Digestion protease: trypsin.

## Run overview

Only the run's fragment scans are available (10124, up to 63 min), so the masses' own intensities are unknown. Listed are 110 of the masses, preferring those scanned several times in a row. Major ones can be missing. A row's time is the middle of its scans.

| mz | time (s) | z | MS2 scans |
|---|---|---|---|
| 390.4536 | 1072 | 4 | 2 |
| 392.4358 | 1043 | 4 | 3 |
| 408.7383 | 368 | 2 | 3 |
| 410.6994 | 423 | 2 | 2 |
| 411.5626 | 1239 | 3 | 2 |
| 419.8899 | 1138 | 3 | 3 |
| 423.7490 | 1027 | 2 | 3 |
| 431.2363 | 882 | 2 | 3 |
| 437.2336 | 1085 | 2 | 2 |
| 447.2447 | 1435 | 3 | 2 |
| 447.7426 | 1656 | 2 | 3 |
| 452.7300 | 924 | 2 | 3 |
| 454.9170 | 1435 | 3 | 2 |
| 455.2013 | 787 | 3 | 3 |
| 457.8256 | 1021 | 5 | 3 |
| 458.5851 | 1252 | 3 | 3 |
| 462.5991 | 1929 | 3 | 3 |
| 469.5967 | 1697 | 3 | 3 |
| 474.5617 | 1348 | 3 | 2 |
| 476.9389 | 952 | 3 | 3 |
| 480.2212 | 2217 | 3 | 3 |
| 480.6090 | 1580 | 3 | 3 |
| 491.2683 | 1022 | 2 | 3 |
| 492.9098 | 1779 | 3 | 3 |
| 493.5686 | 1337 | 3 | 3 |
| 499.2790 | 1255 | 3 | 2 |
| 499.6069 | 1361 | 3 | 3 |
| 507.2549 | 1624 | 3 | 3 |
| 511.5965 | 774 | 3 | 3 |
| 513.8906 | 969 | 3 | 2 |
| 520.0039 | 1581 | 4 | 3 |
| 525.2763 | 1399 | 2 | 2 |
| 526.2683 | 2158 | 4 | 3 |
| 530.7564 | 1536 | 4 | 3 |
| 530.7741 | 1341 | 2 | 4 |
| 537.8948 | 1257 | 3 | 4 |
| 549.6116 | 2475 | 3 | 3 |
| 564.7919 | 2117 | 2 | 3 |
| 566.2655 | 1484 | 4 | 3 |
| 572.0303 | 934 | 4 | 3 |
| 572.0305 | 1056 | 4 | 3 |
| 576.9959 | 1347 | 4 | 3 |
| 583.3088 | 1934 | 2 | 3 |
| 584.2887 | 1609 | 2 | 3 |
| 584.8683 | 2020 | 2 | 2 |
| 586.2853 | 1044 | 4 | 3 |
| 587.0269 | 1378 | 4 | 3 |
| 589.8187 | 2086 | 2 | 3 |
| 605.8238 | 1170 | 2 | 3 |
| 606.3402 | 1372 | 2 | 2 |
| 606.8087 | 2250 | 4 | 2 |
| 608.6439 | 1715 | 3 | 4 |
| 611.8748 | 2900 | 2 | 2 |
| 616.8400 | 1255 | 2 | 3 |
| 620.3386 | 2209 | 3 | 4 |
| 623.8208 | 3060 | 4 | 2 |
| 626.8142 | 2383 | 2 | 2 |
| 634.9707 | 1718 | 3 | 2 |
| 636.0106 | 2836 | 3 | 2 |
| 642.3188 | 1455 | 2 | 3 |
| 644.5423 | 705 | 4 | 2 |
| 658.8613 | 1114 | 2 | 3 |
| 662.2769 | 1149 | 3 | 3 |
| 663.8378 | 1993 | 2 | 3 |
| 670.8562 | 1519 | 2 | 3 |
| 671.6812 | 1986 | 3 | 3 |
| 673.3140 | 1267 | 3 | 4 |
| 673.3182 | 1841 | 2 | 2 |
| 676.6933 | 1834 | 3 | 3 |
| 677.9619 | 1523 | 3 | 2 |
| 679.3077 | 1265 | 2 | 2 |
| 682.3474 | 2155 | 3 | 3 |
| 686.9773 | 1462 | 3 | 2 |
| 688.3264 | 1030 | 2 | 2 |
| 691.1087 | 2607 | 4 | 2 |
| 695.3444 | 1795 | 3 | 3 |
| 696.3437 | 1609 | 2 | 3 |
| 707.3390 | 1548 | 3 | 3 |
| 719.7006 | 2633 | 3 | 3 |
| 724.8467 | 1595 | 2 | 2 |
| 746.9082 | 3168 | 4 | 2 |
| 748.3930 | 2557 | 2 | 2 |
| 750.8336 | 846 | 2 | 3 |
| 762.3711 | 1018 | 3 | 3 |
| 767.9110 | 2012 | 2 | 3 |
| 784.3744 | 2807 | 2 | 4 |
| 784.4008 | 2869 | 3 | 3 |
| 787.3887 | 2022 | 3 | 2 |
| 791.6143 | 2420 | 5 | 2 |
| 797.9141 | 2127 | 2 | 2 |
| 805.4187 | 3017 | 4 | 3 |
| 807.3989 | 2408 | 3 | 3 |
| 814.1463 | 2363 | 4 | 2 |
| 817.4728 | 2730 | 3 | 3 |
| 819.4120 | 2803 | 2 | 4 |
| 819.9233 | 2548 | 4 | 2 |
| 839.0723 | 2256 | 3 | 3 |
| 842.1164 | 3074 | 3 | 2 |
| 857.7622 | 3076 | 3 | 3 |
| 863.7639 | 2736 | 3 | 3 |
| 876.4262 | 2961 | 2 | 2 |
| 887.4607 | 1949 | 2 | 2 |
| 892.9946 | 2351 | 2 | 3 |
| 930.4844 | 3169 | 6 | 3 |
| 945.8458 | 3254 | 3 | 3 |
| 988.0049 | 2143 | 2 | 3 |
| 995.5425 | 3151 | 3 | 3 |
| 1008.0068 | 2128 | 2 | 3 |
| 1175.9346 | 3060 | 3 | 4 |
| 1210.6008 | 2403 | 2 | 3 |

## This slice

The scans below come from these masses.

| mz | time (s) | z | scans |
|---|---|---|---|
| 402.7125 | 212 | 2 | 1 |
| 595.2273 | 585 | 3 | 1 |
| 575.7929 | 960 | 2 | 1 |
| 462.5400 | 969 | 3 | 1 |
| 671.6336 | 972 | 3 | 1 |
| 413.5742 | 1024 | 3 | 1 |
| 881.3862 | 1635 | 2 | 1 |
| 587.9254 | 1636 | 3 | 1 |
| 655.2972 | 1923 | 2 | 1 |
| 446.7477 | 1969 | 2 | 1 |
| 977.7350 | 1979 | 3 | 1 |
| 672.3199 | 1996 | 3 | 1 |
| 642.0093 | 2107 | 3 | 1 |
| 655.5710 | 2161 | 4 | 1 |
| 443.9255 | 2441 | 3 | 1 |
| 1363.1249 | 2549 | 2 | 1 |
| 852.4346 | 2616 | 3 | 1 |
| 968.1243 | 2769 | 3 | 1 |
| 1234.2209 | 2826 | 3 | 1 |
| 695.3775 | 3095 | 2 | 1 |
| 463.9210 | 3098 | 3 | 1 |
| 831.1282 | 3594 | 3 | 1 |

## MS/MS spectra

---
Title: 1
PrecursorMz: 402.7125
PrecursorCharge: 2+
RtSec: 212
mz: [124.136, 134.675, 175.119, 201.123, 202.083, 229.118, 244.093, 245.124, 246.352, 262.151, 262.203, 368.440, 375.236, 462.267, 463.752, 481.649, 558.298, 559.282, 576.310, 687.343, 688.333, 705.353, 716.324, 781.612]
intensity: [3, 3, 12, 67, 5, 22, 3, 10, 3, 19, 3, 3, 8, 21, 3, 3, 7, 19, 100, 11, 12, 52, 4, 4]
Ion assignments: 175.119 -> y1 +R; 262.151 -> y2 +S; 375.236 -> y3 +I; 462.267 -> y4 +S; 576.310 -> y5 +N; 705.353 -> y6 +E; 229.118 -> b2 +VE; 245.124 -> y2-NH3; 558.298 -> y5-H2O; 559.282 -> y5-NH3; 687.343 -> y6-H2O; 688.333 -> y6-NH3; 201.123 -> a2; 202.083 -> NS internal; 244.093 -> EN internal
Sequence: VENSISR (very strong, 99%)

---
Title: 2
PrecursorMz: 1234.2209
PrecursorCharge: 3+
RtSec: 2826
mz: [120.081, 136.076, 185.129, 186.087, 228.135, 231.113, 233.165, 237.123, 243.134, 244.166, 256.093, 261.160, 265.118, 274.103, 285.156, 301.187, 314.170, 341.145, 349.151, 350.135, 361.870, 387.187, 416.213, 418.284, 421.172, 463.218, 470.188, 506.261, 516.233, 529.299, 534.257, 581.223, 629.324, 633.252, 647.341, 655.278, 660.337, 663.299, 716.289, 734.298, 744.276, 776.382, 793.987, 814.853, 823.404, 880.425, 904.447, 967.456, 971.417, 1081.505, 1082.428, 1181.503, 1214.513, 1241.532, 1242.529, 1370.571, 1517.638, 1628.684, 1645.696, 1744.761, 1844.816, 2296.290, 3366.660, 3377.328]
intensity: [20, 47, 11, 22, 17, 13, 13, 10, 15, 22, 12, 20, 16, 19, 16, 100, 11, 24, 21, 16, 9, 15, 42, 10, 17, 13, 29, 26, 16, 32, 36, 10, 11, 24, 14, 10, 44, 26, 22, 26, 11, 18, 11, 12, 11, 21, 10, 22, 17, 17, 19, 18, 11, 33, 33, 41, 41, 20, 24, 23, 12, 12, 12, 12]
Ion assignments: 244.166 -> y2 +PK; 301.187 -> y3 +G; 416.213 -> y4 +D; 529.299 -> y5 +L; 660.337 -> y6 +M; 823.404 -> y7 +Y; 880.425 -> y8 +G; 967.456 -> y9 +S; 1081.505 -> y10 +N; 1241.532 -> y11 +C[Carbamidomethyl]; 1370.571 -> y12 +E; 1517.638 -> y13 +F; 1645.696 -> y14 +Q; 1744.761 -> y15 +V; 261.160 -> b2 +IF; 463.218 -> b4 +SD; 534.257 -> b5 +A; 647.341 -> b6 +L; 776.382 -> b7 +E; 1628.684 -> y14-NH3; 629.324 -> b6-H2O; 233.165 -> a2; 506.261 -> a5; 185.129 -> AL internal; 186.087 -> GQ internal; 228.135 -> QV internal; 237.123 -> YT-CO internal; 243.134 -> LE internal; 256.093 -> SDA-H2O internal; 265.118 -> YT internal; 274.103 -> SDA internal; 285.156 -> GQV internal; 314.170 -> ALE internal; 341.145 -> PDQ internal; 349.151 -> YGQ internal; 350.135 -> FSD internal; 387.187 -> SDAL internal; 421.172 -> QEY internal; 470.188 -> EPDQ internal; 633.252 -> PDQEY internal; 734.298 -> PDQEYT internal; 120.081 -> imm. F; 136.076 -> imm. Y; 1242.529 -> y11 isotope
Sequence: IFSDALEPDQEYTYGQVVQFEC[Carbamidomethyl]NSGYMLDGPK (very strong, 99%)

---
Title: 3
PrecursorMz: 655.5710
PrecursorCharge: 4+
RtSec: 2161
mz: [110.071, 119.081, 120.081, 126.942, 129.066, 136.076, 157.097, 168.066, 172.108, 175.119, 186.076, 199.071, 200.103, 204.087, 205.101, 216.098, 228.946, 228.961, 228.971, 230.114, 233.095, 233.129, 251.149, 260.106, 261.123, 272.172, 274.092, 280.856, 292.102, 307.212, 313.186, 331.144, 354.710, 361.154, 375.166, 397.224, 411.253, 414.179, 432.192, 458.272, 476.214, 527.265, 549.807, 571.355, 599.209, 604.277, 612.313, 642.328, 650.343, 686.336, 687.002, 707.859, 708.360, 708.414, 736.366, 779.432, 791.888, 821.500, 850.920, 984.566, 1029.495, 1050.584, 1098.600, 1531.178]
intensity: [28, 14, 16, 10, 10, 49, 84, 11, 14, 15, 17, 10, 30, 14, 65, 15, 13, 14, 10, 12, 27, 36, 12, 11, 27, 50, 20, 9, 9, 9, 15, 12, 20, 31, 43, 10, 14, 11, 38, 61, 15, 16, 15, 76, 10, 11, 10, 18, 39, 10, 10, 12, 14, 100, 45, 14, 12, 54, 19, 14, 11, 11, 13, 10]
Ion assignments: 175.119 -> y1 +R; 272.172 -> y2 +P; 458.272 -> y4 +SV; 571.355 -> y5 +L; 708.414 -> y6 +H; 354.710 -> y6 2+; 821.500 -> y7 +L; 411.253 -> y7 2+; 984.566 -> y8 +Y; 1098.600 -> y9 +N; 549.807 -> y9 2+; 650.343 -> y11 2+ +SN; 707.859 -> y12 2+ +N[Deamidated]; 736.366 -> y13 2+ +G; 850.920 -> y15 2+ +TQ; 233.095 -> b2 +TM; 361.154 -> b3 +Q; 432.192 -> b4 +A; 642.328 -> b6 +LP; 791.888 -> y14-NH3 2+; 1029.495 -> y18-NH3 2+; 414.179 -> b4-H2O; 527.265 -> b5-H2O; 205.101 -> a2; 172.108 -> QA-CO internal; 200.103 -> QA internal; 216.098 -> NT internal; 230.114 -> TQ internal; 233.129 -> PY-CO internal; 251.149 -> LH internal; 260.106 -> MQ internal; 261.123 -> PY internal; 313.186 -> QAL internal; 331.144 -> MQA internal; 375.166 -> PYN internal; 476.214 -> PYNT internal; 604.277 -> PYNTQ internal; 110.071 -> imm. H; 136.076 -> imm. Y; 708.360 -> y12 2+ isotope
Sequence: TMQALPYNTQGN[Deamidated]SNNYLHLSVPR (strong, 95%)

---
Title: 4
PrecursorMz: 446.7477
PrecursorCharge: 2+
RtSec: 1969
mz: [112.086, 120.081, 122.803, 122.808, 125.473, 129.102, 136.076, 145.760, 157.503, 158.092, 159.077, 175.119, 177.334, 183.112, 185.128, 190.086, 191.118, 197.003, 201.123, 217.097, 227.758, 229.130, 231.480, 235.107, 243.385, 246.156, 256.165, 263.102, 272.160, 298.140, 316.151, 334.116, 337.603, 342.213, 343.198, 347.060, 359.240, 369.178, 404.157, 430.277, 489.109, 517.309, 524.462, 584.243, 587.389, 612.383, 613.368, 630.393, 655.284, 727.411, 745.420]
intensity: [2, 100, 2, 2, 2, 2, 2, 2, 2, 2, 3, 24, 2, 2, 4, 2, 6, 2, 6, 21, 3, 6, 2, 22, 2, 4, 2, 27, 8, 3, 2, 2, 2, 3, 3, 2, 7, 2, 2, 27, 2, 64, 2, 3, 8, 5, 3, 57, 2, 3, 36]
Ion assignments: 175.119 -> y1 +R; 246.156 -> y2 +A; 359.240 -> y3 +L; 430.277 -> y4 +A; 517.309 -> y5 +S; 630.393 -> y6 +L; 745.420 -> y7 +D; 263.102 -> b2 +FD; 158.092 -> y1-NH3; 229.130 -> y2-NH3; 342.213 -> y3-NH3; 612.383 -> y6-H2O; 613.368 -> y6-NH3; 727.411 -> y7-H2O; 235.107 -> a2; 159.077 -> SA internal; 183.112 -> LS-H2O internal; 185.128 -> AL internal; 201.123 -> LS internal; 256.165 -> ALA internal; 272.160 -> LSA internal; 298.140 -> DLS-H2O internal; 316.151 -> DLS internal; 343.198 -> SALA internal; 112.086 -> imm. R-NH3; 120.081 -> imm. F
Sequence: FDLSALAR (very strong, 99%)

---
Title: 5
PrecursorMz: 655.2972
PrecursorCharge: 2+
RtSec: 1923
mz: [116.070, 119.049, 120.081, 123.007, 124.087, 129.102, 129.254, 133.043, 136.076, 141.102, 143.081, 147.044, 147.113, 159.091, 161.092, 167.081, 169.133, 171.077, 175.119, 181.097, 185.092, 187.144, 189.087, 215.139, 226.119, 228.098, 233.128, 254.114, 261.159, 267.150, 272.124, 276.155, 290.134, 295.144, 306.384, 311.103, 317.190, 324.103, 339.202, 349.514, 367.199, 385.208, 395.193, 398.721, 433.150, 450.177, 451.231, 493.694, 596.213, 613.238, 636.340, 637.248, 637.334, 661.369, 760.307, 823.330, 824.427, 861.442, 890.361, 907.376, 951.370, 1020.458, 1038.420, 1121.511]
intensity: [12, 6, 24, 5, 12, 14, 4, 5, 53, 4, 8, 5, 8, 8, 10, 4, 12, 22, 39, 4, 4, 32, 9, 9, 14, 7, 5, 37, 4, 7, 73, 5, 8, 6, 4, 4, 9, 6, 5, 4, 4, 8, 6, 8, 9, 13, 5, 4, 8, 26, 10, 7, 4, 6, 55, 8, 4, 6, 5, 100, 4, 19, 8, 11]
Ion assignments: 175.119 -> y1 +R; 450.177 -> y3 +C[Carbamidomethyl]D; 613.238 -> y4 +Y; 760.307 -> y5 +F; 907.376 -> y6 +F; 1121.511 -> y8 +TI; 189.087 -> b2 +ST; 290.134 -> b3 +T; 1020.458 -> b8; 433.150 -> y3-NH3; 596.213 -> y4-NH3; 890.361 -> y6-NH3; 171.077 -> b2-H2O; 272.124 -> b3-H2O; 385.208 -> b4-H2O; 161.092 -> a2; 187.144 -> TI-CO internal; 215.139 -> TI internal; 261.159 -> IF internal; 267.150 -> FF-CO internal; 295.144 -> FF internal; 324.103 -> YC[Carbamidomethyl] internal; 120.081 -> imm. F; 133.043 -> imm. C(cam); 136.076 -> imm. Y
Sequence: STTIFFYC[Carbamidomethyl]DR (very strong, 99%)

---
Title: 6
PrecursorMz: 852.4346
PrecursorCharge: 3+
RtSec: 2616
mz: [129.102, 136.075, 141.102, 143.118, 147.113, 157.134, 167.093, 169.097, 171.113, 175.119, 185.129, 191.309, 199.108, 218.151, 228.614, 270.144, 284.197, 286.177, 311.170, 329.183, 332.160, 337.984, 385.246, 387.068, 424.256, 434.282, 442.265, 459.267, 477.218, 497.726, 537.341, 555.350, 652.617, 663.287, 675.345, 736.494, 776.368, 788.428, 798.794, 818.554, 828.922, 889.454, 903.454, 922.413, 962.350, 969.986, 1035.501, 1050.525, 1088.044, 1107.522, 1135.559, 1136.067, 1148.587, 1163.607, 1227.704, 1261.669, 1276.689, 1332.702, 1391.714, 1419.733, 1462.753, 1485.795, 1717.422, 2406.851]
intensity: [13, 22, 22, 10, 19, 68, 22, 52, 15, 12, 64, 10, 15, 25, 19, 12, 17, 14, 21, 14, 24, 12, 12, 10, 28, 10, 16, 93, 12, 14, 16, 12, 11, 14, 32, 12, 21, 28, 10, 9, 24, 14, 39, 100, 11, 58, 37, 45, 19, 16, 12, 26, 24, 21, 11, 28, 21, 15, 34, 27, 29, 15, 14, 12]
Ion assignments: 175.119 -> y1 +R; 459.267 -> y4 +GNL; 675.345 -> y6 +TD; 788.428 -> y7 +I; 903.454 -> y8 +D; 1050.525 -> y9 +F; 1163.607 -> y10 +I; 1276.689 -> y11 +I; 1391.714 -> y12 +D; 1462.753 -> y13 +A; 828.922 -> y14 2+ +H[Carbamidomethyl]; 969.986 -> y17 2+ +PAN; 1135.559 -> y20 2+ +PAY; 185.129 -> b2 +AI; 286.177 -> b3 +T; 157.134 -> a2; 141.102 -> PA-CO internal; 169.097 -> PA internal; 171.113 -> TP-CO internal; 199.108 -> TP internal; 270.144 -> TPA internal; 332.160 -> PAY internal; 477.218 -> PANH[Carbamidomethyl] internal; 663.287 -> PANH[Carbamidomethyl]AD internal; 136.075 -> imm. Y; 1136.067 -> y20 2+ isotope
Sequence: AITPAYPANH[Carbamidomethyl]ADIIFDITDGNLR (strong, 90%)

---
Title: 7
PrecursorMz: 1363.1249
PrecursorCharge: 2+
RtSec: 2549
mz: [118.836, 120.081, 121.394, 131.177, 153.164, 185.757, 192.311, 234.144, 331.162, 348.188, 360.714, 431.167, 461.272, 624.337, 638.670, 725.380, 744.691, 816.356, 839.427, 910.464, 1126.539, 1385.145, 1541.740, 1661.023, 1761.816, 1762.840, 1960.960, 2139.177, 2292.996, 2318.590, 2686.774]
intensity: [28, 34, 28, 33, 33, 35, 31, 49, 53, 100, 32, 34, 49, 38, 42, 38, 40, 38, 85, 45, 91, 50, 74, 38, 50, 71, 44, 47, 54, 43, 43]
Ion assignments: 234.144 -> y2 +SK; 348.188 -> y3 +N; 461.272 -> y4 +L; 624.337 -> y5 +Y; 725.380 -> y6 +T; 839.427 -> y7 +N; 910.464 -> y8 +A; 1126.539 -> y10 +SE; 1541.740 -> y15; 1761.816 -> y17 +GY; 331.162 -> y3-NH3; 120.081 -> imm. F
Sequence: GGVEGSFGSWGYSGSLASEANTYLNSK (strong, 90%)

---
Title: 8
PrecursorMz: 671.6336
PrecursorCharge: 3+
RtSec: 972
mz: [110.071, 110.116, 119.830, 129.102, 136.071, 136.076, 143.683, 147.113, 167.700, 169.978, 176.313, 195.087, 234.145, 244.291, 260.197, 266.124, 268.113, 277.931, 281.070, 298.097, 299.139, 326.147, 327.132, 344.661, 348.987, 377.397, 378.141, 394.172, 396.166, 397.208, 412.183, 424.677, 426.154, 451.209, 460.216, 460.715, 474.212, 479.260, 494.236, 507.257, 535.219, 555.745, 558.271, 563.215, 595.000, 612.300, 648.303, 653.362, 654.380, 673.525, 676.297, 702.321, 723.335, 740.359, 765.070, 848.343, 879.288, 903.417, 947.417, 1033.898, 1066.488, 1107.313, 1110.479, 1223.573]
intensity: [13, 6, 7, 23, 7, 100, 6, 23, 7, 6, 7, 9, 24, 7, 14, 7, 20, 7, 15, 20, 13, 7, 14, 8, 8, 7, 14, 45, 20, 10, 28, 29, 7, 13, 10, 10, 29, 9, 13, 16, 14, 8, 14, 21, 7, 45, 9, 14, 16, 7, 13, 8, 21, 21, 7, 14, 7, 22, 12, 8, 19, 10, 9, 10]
Ion assignments: 147.113 -> y1 +K; 234.145 -> y2 +S; 397.208 -> y3 +Y; 612.300 -> y6 +GGT; 740.359 -> y7 +Q; 903.417 -> y8 +Y; 1066.488 -> y9 +Y; 298.097 -> b2 +C[Carbamidomethyl]H; 426.154 -> b4 +AG; 563.215 -> b5 +H; 676.297 -> b6 +L; 396.166 -> b7 2+ +N[Deamidated]; 848.343 -> b8 +G; 424.677 -> b8 2+; 947.417 -> b9 +V; 474.212 -> b9 2+; 1110.479 -> b10 +Y; 555.745 -> b10 2+; 129.102 -> y1-H2O; 723.335 -> y7-NH3; 535.219 -> a5; 648.303 -> a6; 195.087 -> GH internal; 266.124 -> HAG internal; 299.139 -> YY-CO internal; 327.132 -> YY internal; 110.071 -> imm. H; 136.076 -> imm. Y
Sequence: C[Carbamidomethyl]HAGHLN[Deamidated]GVYYQGGTYSK (very strong, 98%)

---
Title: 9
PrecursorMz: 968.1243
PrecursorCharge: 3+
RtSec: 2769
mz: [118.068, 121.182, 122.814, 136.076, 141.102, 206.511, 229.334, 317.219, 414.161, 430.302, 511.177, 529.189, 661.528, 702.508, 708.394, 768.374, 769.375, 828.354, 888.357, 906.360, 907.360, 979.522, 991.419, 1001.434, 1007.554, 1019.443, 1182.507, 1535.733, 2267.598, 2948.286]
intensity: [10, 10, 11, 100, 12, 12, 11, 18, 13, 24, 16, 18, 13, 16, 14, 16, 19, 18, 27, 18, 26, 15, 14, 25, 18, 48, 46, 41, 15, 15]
Ion assignments: none
Sequence: no peptide assigned

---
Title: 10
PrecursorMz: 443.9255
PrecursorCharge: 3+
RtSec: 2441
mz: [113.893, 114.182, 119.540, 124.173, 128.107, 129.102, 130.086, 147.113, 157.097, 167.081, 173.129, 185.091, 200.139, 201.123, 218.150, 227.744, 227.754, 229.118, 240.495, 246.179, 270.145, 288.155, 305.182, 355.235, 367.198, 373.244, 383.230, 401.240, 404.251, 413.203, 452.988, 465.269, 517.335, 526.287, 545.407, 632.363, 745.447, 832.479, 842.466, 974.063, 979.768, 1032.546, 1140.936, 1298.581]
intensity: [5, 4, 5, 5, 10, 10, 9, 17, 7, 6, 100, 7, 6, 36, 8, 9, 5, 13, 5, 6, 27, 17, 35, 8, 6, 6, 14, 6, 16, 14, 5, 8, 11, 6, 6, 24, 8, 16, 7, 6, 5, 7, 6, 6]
Ion assignments: 147.113 -> y1 +K; 218.150 -> y2 +A; 305.182 -> y3 +S; 404.251 -> y4 +V; 517.335 -> y5 +L; 632.363 -> y6 +D; 745.447 -> y7 +L; 832.479 -> y8 +S; 465.269 -> y9 2+ +P; 201.123 -> b2 +SI; 288.155 -> b3 +S; 401.240 -> b4 +L; 129.102 -> y1-H2O; 130.086 -> y1-NH3; 200.139 -> y2-H2O; 270.145 -> b3-H2O; 383.230 -> b4-H2O; 173.129 -> a2; 373.244 -> a4; 157.097 -> PS-CO internal; 167.081 -> PS-H2O internal; 185.091 -> PS internal; 229.118 -> LD internal; 413.203 -> PSLD internal; 526.287 -> PSLDL internal
Sequence: SISLPSLDLVSAK (very strong, 99%)

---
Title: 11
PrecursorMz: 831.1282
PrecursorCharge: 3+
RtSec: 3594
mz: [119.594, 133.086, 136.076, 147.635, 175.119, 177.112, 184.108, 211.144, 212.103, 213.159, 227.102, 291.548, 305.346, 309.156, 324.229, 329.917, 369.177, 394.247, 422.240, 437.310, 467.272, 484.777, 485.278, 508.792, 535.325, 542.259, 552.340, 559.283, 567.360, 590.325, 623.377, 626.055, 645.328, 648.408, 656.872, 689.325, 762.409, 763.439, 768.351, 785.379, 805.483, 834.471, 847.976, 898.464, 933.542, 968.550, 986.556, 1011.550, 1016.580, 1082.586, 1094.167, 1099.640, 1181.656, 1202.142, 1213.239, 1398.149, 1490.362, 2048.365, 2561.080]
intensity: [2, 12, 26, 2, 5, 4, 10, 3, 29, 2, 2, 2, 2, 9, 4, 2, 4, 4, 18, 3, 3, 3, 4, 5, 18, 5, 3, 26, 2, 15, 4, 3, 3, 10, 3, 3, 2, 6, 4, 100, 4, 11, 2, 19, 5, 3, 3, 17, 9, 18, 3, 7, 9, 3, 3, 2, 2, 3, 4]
Ion assignments: 175.119 -> y1 +R; 559.283 -> y5; 785.379 -> y7 +PE; 898.464 -> y8 +I; 1011.550 -> y9 +L; 1082.586 -> y10 +A; 1181.656 -> y11 +V; 212.103 -> b2 +[Delta:H(2)C(2)]-AN; 309.156 -> b3 +P; 422.240 -> b4 +L; 535.325 -> b5 +L; 648.408 -> b6 +I; 763.439 -> b7 +D; 834.471 -> b8 +A; 933.542 -> b9 +V; 542.259 -> y5-NH3; 768.351 -> y7-NH3; 1016.580 -> b10-H2O; 184.108 -> a2; 394.247 -> a4; 211.144 -> PL internal; 213.159 -> LV internal; 227.102 -> PE internal; 324.229 -> PLL internal; 437.310 -> PLLI internal; 552.340 -> PLLID internal; 623.377 -> PLLIDA internal; 136.076 -> imm. Y
Sequence: [Delta:H(2)C(2)]-ANPLLIDAVTYLVALIPEPSAER (strong, 90%)

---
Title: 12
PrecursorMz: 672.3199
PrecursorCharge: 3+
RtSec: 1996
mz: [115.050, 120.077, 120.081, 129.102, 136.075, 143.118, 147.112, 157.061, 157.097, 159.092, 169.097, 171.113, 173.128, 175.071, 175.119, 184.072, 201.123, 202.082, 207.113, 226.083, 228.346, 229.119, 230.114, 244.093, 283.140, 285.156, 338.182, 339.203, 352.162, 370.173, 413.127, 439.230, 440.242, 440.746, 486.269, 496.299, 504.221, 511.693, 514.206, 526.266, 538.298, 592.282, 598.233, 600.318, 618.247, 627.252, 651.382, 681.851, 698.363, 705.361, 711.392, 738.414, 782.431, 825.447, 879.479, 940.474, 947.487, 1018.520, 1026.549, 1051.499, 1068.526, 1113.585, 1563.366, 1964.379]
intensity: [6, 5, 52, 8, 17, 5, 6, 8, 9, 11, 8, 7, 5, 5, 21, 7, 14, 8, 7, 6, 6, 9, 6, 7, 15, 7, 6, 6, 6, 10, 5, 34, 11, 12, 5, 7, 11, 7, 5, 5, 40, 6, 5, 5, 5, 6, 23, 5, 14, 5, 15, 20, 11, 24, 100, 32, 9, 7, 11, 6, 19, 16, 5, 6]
Ion assignments: 175.119 -> y1 +R; 338.182 -> y2 +Y; 439.230 -> y3 +T; 538.298 -> y4 +V; 651.382 -> y5 +L; 738.414 -> y6 +S; 825.447 -> y7 +S; 940.474 -> y8 +D; 1068.526 -> y9 +Q; 115.050 -> b2 +GG; 202.082 -> b3 +S; 1051.499 -> y9-NH3; 184.072 -> b3-H2O; 514.206 -> b6-H2O; 136.075 -> imm. Y; 159.092 -> imm. W
Sequence: GGSSGWGGSLTQDSSLVTYR (very strong, 99%)
Probably co-isolated: VGLNFSPGQSFPASQAHLR, charge 3, m/z 671.68; its peaks: 157.097 -> b2; 496.299 -> y4; 711.392 -> y6; 782.431 -> y7; 879.479 -> y8; 1026.549 -> y9; 1113.585 -> y10

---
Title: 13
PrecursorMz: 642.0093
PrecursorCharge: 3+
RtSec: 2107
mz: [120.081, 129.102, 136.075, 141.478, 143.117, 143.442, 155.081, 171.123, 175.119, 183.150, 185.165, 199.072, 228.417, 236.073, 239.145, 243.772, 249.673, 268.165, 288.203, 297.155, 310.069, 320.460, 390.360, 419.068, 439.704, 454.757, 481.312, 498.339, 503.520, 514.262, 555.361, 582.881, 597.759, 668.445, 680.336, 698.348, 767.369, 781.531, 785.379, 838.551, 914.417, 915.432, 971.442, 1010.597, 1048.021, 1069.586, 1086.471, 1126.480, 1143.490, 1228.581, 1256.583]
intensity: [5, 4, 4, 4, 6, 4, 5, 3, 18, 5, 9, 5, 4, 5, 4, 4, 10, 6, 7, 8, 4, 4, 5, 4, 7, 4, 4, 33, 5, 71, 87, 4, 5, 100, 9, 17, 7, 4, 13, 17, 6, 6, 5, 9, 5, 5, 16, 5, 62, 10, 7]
Ion assignments: 175.119 -> y1 +R; 288.203 -> y2 +I; 498.339 -> y4 +PI; 249.673 -> y4 2+; 555.361 -> y5 +G; 668.445 -> y6 +L; 781.531 -> y7 +I; 838.551 -> y8 +G; 1010.597 -> y10 +GD; 514.262 -> b4; 698.348 -> b6 +PS; 785.379 -> b7 +S; 914.417 -> b8 +E; 971.442 -> b9 +G; 1086.471 -> b10 +D; 1143.490 -> b11 +G; 1256.583 -> b12 +I; 481.312 -> y4-NH3; 297.155 -> b5-H2O 2+; 680.336 -> b6-H2O; 767.369 -> b7-H2O; 1228.581 -> a12; 155.081 -> GP internal; 268.165 -> LGP internal
Sequence: RLEDPSSEGDGILGPIIR (very strong, 99%)

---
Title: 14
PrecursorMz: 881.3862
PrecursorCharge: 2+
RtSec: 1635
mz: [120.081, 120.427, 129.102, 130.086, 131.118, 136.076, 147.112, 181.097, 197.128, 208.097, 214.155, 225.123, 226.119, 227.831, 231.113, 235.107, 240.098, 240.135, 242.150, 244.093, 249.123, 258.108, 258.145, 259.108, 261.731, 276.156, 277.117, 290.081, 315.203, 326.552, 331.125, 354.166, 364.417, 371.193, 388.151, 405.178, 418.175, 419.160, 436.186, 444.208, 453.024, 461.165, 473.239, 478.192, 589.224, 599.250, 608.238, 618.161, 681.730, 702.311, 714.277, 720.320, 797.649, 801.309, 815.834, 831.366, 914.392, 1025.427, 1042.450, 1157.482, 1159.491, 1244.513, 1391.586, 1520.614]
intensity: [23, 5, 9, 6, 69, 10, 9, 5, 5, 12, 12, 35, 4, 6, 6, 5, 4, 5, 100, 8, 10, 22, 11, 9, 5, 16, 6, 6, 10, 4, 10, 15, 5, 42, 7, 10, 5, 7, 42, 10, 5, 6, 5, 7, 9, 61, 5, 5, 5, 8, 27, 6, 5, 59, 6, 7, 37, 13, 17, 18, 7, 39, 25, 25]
Ion assignments: 147.112 -> y1 +K; 276.156 -> y2 +E; 436.186 -> y3 +C[Carbamidomethyl]; 599.250 -> y4 +Y; 714.277 -> y5 +D; 801.309 -> y6 +S; 914.392 -> y7 +L; 1042.450 -> y8 +Q; 1157.482 -> y9 +D; 1244.513 -> y10 +S; 1391.586 -> y11 +F; 1520.614 -> y12 +E; 242.150 -> b2 +LQ; 371.193 -> b3 +E; 720.320 -> b6 +FSD; 129.102 -> y1-H2O; 130.086 -> y1-NH3; 258.145 -> y2-H2O; 418.175 -> y3-H2O; 419.160 -> y3-NH3; 1025.427 -> y8-NH3; 815.834 -> y13-H2O 2+; 225.123 -> b2-NH3; 354.166 -> b3-NH3; 702.311 -> b6-H2O; 214.155 -> a2; 235.107 -> FS internal; 240.098 -> QE-H2O internal; 244.093 -> DQ internal; 249.123 -> EF-CO internal; 258.108 -> QE internal; 259.108 -> EF-H2O internal; 277.117 -> EF internal; 290.081 -> C[Carbamidomethyl]E internal; 331.125 -> SDQ internal; 405.178 -> QEF internal; 444.208 -> SDQL internal; 478.192 -> FSDQ internal; 120.081 -> imm. F; 136.076 -> imm. Y
Sequence: LQEFSDQLSDYC[Carbamidomethyl]EK (very strong, 99%)

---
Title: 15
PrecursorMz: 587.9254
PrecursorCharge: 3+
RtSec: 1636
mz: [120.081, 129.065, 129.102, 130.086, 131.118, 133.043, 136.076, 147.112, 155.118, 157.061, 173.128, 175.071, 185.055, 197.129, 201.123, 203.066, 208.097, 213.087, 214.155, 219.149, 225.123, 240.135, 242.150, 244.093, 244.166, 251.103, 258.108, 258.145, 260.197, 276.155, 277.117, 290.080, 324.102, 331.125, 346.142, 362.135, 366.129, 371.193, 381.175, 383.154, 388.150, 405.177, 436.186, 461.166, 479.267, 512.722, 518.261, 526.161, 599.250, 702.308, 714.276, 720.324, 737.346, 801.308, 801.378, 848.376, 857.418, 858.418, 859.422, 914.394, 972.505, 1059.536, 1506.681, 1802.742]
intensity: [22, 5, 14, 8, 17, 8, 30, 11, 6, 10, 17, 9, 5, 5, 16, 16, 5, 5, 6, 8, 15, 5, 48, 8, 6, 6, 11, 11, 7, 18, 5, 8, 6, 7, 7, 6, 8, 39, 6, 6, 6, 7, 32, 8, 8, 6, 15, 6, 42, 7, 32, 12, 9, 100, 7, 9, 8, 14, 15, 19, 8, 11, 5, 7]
Same neutral mass as scan 14, in a different charge state and at about the same time. Shared peaks include that scan's b6, y1, y2, y3, y4, y5, y6 and y7.
Ion assignments: 147.112 -> y1 +K; 276.155 -> y2 +E; 436.186 -> y3 +C[Carbamidomethyl]; 599.250 -> y4 +Y; 714.276 -> y5 +D; 801.308 -> y6 +S; 914.394 -> y7 +L; 242.150 -> b2 +LQ; 371.193 -> b3 +E; 518.261 -> b4 +F; 720.324 -> b6 +SD; 848.376 -> b7 +Q; 129.102 -> y1-H2O; 130.086 -> y1-NH3; 258.145 -> y2-H2O; 512.722 -> y8-H2O 2+; 225.123 -> b2-NH3; 702.308 -> b6-H2O; 214.155 -> a2; 173.128 -> LS-CO internal; 175.071 -> SD-CO internal; 185.055 -> SD-H2O internal; 201.123 -> LS internal; 203.066 -> SD internal; 244.093 -> DQ internal; 258.108 -> QE internal; 277.117 -> EF internal; 290.080 -> C[Carbamidomethyl]E internal; 324.102 -> YC[Carbamidomethyl] internal; 331.125 -> SDQ internal; 366.129 -> SDY internal; 405.177 -> QEF internal; 526.161 -> SDYC[Carbamidomethyl] internal; 120.081 -> imm. F; 133.043 -> imm. C(cam); 136.076 -> imm. Y
Sequence: LQEFSDQLSDYC[Carbamidomethyl]EK (very strong, 99%)

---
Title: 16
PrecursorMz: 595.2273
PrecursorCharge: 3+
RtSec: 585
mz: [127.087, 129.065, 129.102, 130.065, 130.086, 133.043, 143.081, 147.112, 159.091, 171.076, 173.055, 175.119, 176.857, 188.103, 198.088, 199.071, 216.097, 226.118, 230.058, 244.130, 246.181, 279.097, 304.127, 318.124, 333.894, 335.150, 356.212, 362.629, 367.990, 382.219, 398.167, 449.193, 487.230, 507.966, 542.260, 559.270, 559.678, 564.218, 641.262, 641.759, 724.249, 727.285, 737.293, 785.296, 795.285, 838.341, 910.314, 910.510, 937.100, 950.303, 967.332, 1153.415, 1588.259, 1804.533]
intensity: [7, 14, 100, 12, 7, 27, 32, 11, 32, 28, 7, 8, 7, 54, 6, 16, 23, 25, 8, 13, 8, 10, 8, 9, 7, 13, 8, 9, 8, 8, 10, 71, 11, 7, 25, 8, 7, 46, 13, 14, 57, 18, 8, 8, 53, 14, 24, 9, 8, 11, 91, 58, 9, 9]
Ion assignments: 175.119 -> y1 +R; 335.150 -> y2 +C[Carbamidomethyl]; 449.193 -> y3 +N; 564.218 -> y4 +D; 724.249 -> y5 +C[Carbamidomethyl]; 362.629 -> y5 2+; 795.285 -> y6 +A; 910.314 -> y7 +D; 967.332 -> y8 +G; 1153.415 -> y9 +W; 641.262 -> y10 2+ +K; 727.285 -> y12 2+ +GD; 216.097 -> b2 +NT; 318.124 -> y2-NH3; 950.303 -> y8-NH3; 198.088 -> b2-H2O; 199.071 -> b2-NH3; 188.103 -> a2; 173.055 -> DG internal; 244.130 -> DK internal; 487.230 -> GDKW internal; 133.043 -> imm. C(cam); 159.091 -> imm. W; 641.759 -> y10 2+ isotope
Sequence: NTDGDKWGDAC[Carbamidomethyl]DNC[Carbamidomethyl]R (very strong, 99%)

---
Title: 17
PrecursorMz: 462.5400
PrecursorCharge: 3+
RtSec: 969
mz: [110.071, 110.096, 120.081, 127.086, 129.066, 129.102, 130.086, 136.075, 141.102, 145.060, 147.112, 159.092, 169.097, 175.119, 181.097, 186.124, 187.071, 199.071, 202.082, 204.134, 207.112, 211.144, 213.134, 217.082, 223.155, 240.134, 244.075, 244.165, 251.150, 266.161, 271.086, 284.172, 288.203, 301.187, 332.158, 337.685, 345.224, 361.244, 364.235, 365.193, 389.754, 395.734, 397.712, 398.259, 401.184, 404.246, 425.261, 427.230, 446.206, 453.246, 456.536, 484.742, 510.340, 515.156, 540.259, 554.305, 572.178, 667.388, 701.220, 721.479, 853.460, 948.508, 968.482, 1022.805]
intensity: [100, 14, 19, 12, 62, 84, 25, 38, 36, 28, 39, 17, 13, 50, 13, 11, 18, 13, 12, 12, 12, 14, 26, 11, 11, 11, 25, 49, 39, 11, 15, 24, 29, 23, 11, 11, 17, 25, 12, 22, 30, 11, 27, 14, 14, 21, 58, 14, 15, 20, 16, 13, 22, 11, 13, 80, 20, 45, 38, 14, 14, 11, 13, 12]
Ion assignments: 175.119 -> y1 +R; 288.203 -> y2 +L; 425.261 -> y3 +H; 213.134 -> y3 2+; 554.305 -> y4 +E; 667.388 -> y5 +L; 853.460 -> y7 +GE; 427.230 -> y7 2+; 968.482 -> y8 +D; 484.742 -> y8 2+; 540.259 -> y9-H2O 2+; 271.086 -> b2-H2O; 515.156 -> b4-H2O; 572.178 -> b5-H2O; 701.220 -> b6-H2O; 456.536 -> precursor-H2O 3+; 110.071 -> imm. H
Sequence: QC[Carbamidomethyl]EDGELEHLR (very strong, 99%)

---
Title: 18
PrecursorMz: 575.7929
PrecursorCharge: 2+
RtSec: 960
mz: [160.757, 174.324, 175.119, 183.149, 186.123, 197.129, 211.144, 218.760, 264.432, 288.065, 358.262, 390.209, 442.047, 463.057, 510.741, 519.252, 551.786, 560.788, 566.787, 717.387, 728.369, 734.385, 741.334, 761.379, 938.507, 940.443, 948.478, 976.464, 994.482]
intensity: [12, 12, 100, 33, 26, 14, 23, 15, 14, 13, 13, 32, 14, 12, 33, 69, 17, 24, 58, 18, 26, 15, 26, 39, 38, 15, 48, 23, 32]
Ion assignments: none
Sequence: unidentified

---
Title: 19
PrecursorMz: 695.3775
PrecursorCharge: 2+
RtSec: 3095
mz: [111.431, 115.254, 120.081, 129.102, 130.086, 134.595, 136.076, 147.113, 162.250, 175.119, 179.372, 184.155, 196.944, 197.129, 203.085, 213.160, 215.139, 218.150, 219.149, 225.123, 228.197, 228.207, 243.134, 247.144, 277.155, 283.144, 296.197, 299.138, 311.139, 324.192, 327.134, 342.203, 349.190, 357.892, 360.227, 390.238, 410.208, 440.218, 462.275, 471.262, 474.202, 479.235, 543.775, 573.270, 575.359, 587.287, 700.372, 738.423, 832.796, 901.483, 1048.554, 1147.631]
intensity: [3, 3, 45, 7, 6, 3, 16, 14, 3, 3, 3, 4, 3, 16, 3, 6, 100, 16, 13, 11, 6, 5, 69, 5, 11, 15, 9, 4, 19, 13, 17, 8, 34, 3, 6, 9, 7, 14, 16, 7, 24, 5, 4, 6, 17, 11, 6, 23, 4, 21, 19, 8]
Ion assignments: 147.113 -> y1 +K; 218.150 -> y2 +A; 349.190 -> y3 +M; 462.275 -> y4 +I; 575.359 -> y5 +L; 738.423 -> y6 +Y; 901.483 -> y7 +Y; 1048.554 -> y8 +F; 1147.631 -> y9 +V; 243.134 -> b2 +EL; 342.203 -> b3 +V; 129.102 -> y1-H2O; 130.086 -> y1-NH3; 225.123 -> b2-H2O; 324.192 -> b3-H2O; 471.262 -> b4-H2O; 215.139 -> a2; 203.085 -> MA internal; 213.160 -> LV internal; 219.149 -> VF-CO internal; 247.144 -> VF internal; 277.155 -> YL internal; 283.144 -> FY-CO internal; 299.138 -> YY-CO internal; 311.139 -> FY internal; 327.134 -> YY internal; 360.227 -> LVF internal; 390.238 -> YLI internal; 410.208 -> VFY internal; 440.218 -> YYL internal; 474.202 -> FYY internal; 573.270 -> VFYY internal; 587.287 -> FYYL internal; 120.081 -> imm. F; 136.076 -> imm. Y
Sequence: ELVFYYLIMAK (very strong, 99%)

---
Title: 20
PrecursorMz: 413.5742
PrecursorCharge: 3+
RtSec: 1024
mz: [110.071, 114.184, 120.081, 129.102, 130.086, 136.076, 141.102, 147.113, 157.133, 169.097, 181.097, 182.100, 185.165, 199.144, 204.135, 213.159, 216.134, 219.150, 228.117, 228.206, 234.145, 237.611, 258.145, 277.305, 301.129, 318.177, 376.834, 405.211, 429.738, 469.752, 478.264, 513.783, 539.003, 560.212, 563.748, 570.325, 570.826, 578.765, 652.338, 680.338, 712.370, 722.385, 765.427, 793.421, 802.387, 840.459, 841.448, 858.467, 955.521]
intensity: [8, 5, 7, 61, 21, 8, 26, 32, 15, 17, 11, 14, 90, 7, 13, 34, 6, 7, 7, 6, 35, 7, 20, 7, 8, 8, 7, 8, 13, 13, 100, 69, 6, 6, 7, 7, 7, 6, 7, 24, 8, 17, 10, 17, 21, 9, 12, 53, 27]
Ion assignments: 147.113 -> y1 +K; 234.145 -> y2 +S; 858.467 -> y7; 429.738 -> y7 2+; 955.521 -> y8 +P; 478.264 -> y8 2+; 513.783 -> y9 2+ +A; 570.325 -> y10 2+ +L; 213.159 -> b2 +VL; 129.102 -> y1-H2O; 130.086 -> y1-NH3; 216.134 -> y2-H2O; 840.459 -> y7-H2O; 841.448 -> y7-NH3; 469.752 -> y8-NH3 2+; 185.165 -> a2; 141.102 -> AP-CO internal; 169.097 -> AP internal; 722.385 -> PPREEL internal; 570.826 -> y10 2+ isotope
Sequence: VLAPPREELSK (very strong, 99%)

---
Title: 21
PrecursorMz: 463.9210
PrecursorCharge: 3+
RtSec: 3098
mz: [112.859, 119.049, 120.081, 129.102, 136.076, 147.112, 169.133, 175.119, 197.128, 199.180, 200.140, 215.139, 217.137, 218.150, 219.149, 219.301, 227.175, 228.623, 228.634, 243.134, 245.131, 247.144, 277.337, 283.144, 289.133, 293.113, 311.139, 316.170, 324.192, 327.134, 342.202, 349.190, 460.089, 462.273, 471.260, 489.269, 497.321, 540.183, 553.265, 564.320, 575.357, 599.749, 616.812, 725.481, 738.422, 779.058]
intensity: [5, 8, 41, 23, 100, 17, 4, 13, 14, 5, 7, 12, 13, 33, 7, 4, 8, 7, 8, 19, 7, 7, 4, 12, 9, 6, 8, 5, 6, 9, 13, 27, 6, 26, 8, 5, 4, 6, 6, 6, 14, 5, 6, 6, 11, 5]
Same neutral mass as scan 19, at another charge and at about the same time. Recurring here: that scan's b2, b3, y1, y2, y3, y4, y5 and y6.
Ion assignments: 147.112 -> y1 +K; 218.150 -> y2 +A; 349.190 -> y3 +M; 462.273 -> y4 +I; 575.357 -> y5 +L; 738.422 -> y6 +Y; 243.134 -> b2 +EL; 342.202 -> b3 +V; 489.269 -> b4 +F; 129.102 -> y1-H2O; 200.140 -> y2-H2O; 324.192 -> b3-H2O; 471.260 -> b4-H2O; 215.139 -> a2; 199.180 -> LI-CO internal; 217.137 -> IM-CO internal; 219.149 -> VF-CO internal; 227.175 -> LI internal; 245.131 -> IM internal; 247.144 -> VF internal; 283.144 -> FY-CO internal; 311.139 -> FY internal; 316.170 -> IMA internal; 327.134 -> YY internal; 120.081 -> imm. F; 136.076 -> imm. Y
Sequence: ELVFYYLIMAK (very strong, 99%)

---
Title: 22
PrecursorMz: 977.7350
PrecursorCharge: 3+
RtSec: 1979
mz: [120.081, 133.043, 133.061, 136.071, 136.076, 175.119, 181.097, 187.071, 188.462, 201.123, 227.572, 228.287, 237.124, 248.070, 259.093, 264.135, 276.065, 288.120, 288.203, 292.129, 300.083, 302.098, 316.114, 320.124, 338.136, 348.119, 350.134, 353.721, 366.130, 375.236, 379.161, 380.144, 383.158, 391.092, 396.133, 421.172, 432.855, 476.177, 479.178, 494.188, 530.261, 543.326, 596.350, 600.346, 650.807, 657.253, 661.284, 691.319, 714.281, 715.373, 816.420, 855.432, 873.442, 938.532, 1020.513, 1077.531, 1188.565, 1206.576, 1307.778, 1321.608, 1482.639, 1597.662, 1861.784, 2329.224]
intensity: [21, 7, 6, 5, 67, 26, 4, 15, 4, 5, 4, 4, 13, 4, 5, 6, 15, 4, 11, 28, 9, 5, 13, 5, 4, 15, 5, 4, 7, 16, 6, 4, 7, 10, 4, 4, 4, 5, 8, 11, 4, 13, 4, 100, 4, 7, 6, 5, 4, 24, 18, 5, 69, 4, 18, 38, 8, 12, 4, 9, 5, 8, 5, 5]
Ion assignments: 175.119 -> y1 +R; 288.203 -> y2 +I; 375.236 -> y3 +S; 543.326 -> y5 +PA; 600.346 -> y6 +G; 715.373 -> y7 +D; 816.420 -> y8 +T; 873.442 -> y9 +G; 1020.513 -> y10 +F; 1077.531 -> y11 +G; 1206.576 -> y12 +E; 1321.608 -> y13 +D; 366.130 -> b3 +DSY; 494.188 -> b4 +Q; 657.253 -> b5 +Y; 714.281 -> b6 +G; 855.432 -> y9-H2O; 530.261 -> y11-H2O 2+; 1188.565 -> y12-H2O; 348.119 -> b3-H2O; 476.177 -> b4-H2O; 338.136 -> a3; 187.071 -> GE internal; 201.123 -> VT internal; 248.070 -> DC[Carbamidomethyl]-CO internal; 259.093 -> EE internal; 264.135 -> YQ-CO internal; 276.065 -> DC[Carbamidomethyl] internal; 292.129 -> YQ internal; 302.098 -> DEG internal; 316.114 -> GEE internal; 350.134 -> YGE internal; 379.161 -> SYQ internal; 380.144 -> TYD internal; 391.092 -> DC[Carbamidomethyl]D internal; 421.172 -> FGTD internal; 479.178 -> YGEE internal; 120.081 -> imm. F; 133.043 -> imm. C(cam); 136.076 -> imm. Y
Sequence: DSYQYGEEVTYDC[Carbamidomethyl]DEGFGTDGPASIR (very strong, 99%)

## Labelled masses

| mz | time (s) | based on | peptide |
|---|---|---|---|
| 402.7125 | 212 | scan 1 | VENSISR |
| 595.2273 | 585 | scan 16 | NTDGDKWGDAC[Carbamidomethyl]DNC[Carbamidomethyl]R |
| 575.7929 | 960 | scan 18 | no label |
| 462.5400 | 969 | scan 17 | QC[Carbamidomethyl]EDGELEHLR |
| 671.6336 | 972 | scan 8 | C[Carbamidomethyl]HAGHLN[Deamidated]GVYYQGGTYSK |
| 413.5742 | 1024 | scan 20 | VLAPPREELSK |
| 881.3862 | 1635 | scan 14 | LQEFSDQLSDYC[Carbamidomethyl]EK |
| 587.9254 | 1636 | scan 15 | LQEFSDQLSDYC[Carbamidomethyl]EK |
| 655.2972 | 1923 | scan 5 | STTIFFYC[Carbamidomethyl]DR |
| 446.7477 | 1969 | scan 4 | FDLSALAR |
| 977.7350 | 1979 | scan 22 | DSYQYGEEVTYDC[Carbamidomethyl]DEGFGTDGPASIR |
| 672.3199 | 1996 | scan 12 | GGSSGWGGSLTQDSSLVTYR |
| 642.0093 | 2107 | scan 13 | RLEDPSSEGDGILGPIIR |
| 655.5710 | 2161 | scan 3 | TMQALPYNTQGN[Deamidated]SNNYLHLSVPR |
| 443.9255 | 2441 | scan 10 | SISLPSLDLVSAK |
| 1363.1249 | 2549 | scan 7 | GGVEGSFGSWGYSGSLASEANTYLNSK |
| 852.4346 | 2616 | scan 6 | AITPAYPANH[Carbamidomethyl]ADIIFDITDGNLR |
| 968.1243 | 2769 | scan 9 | no label |
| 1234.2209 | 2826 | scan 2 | IFSDALEPDQEYTYGQVVQFEC[Carbamidomethyl]NSGYMLDGPK |
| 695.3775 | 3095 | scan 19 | ELVFYYLIMAK |
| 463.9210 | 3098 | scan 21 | ELVFYYLIMAK |
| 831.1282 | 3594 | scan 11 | [Delta:H(2)C(2)]-ANPLLIDAVTYLVALIPEPSAER |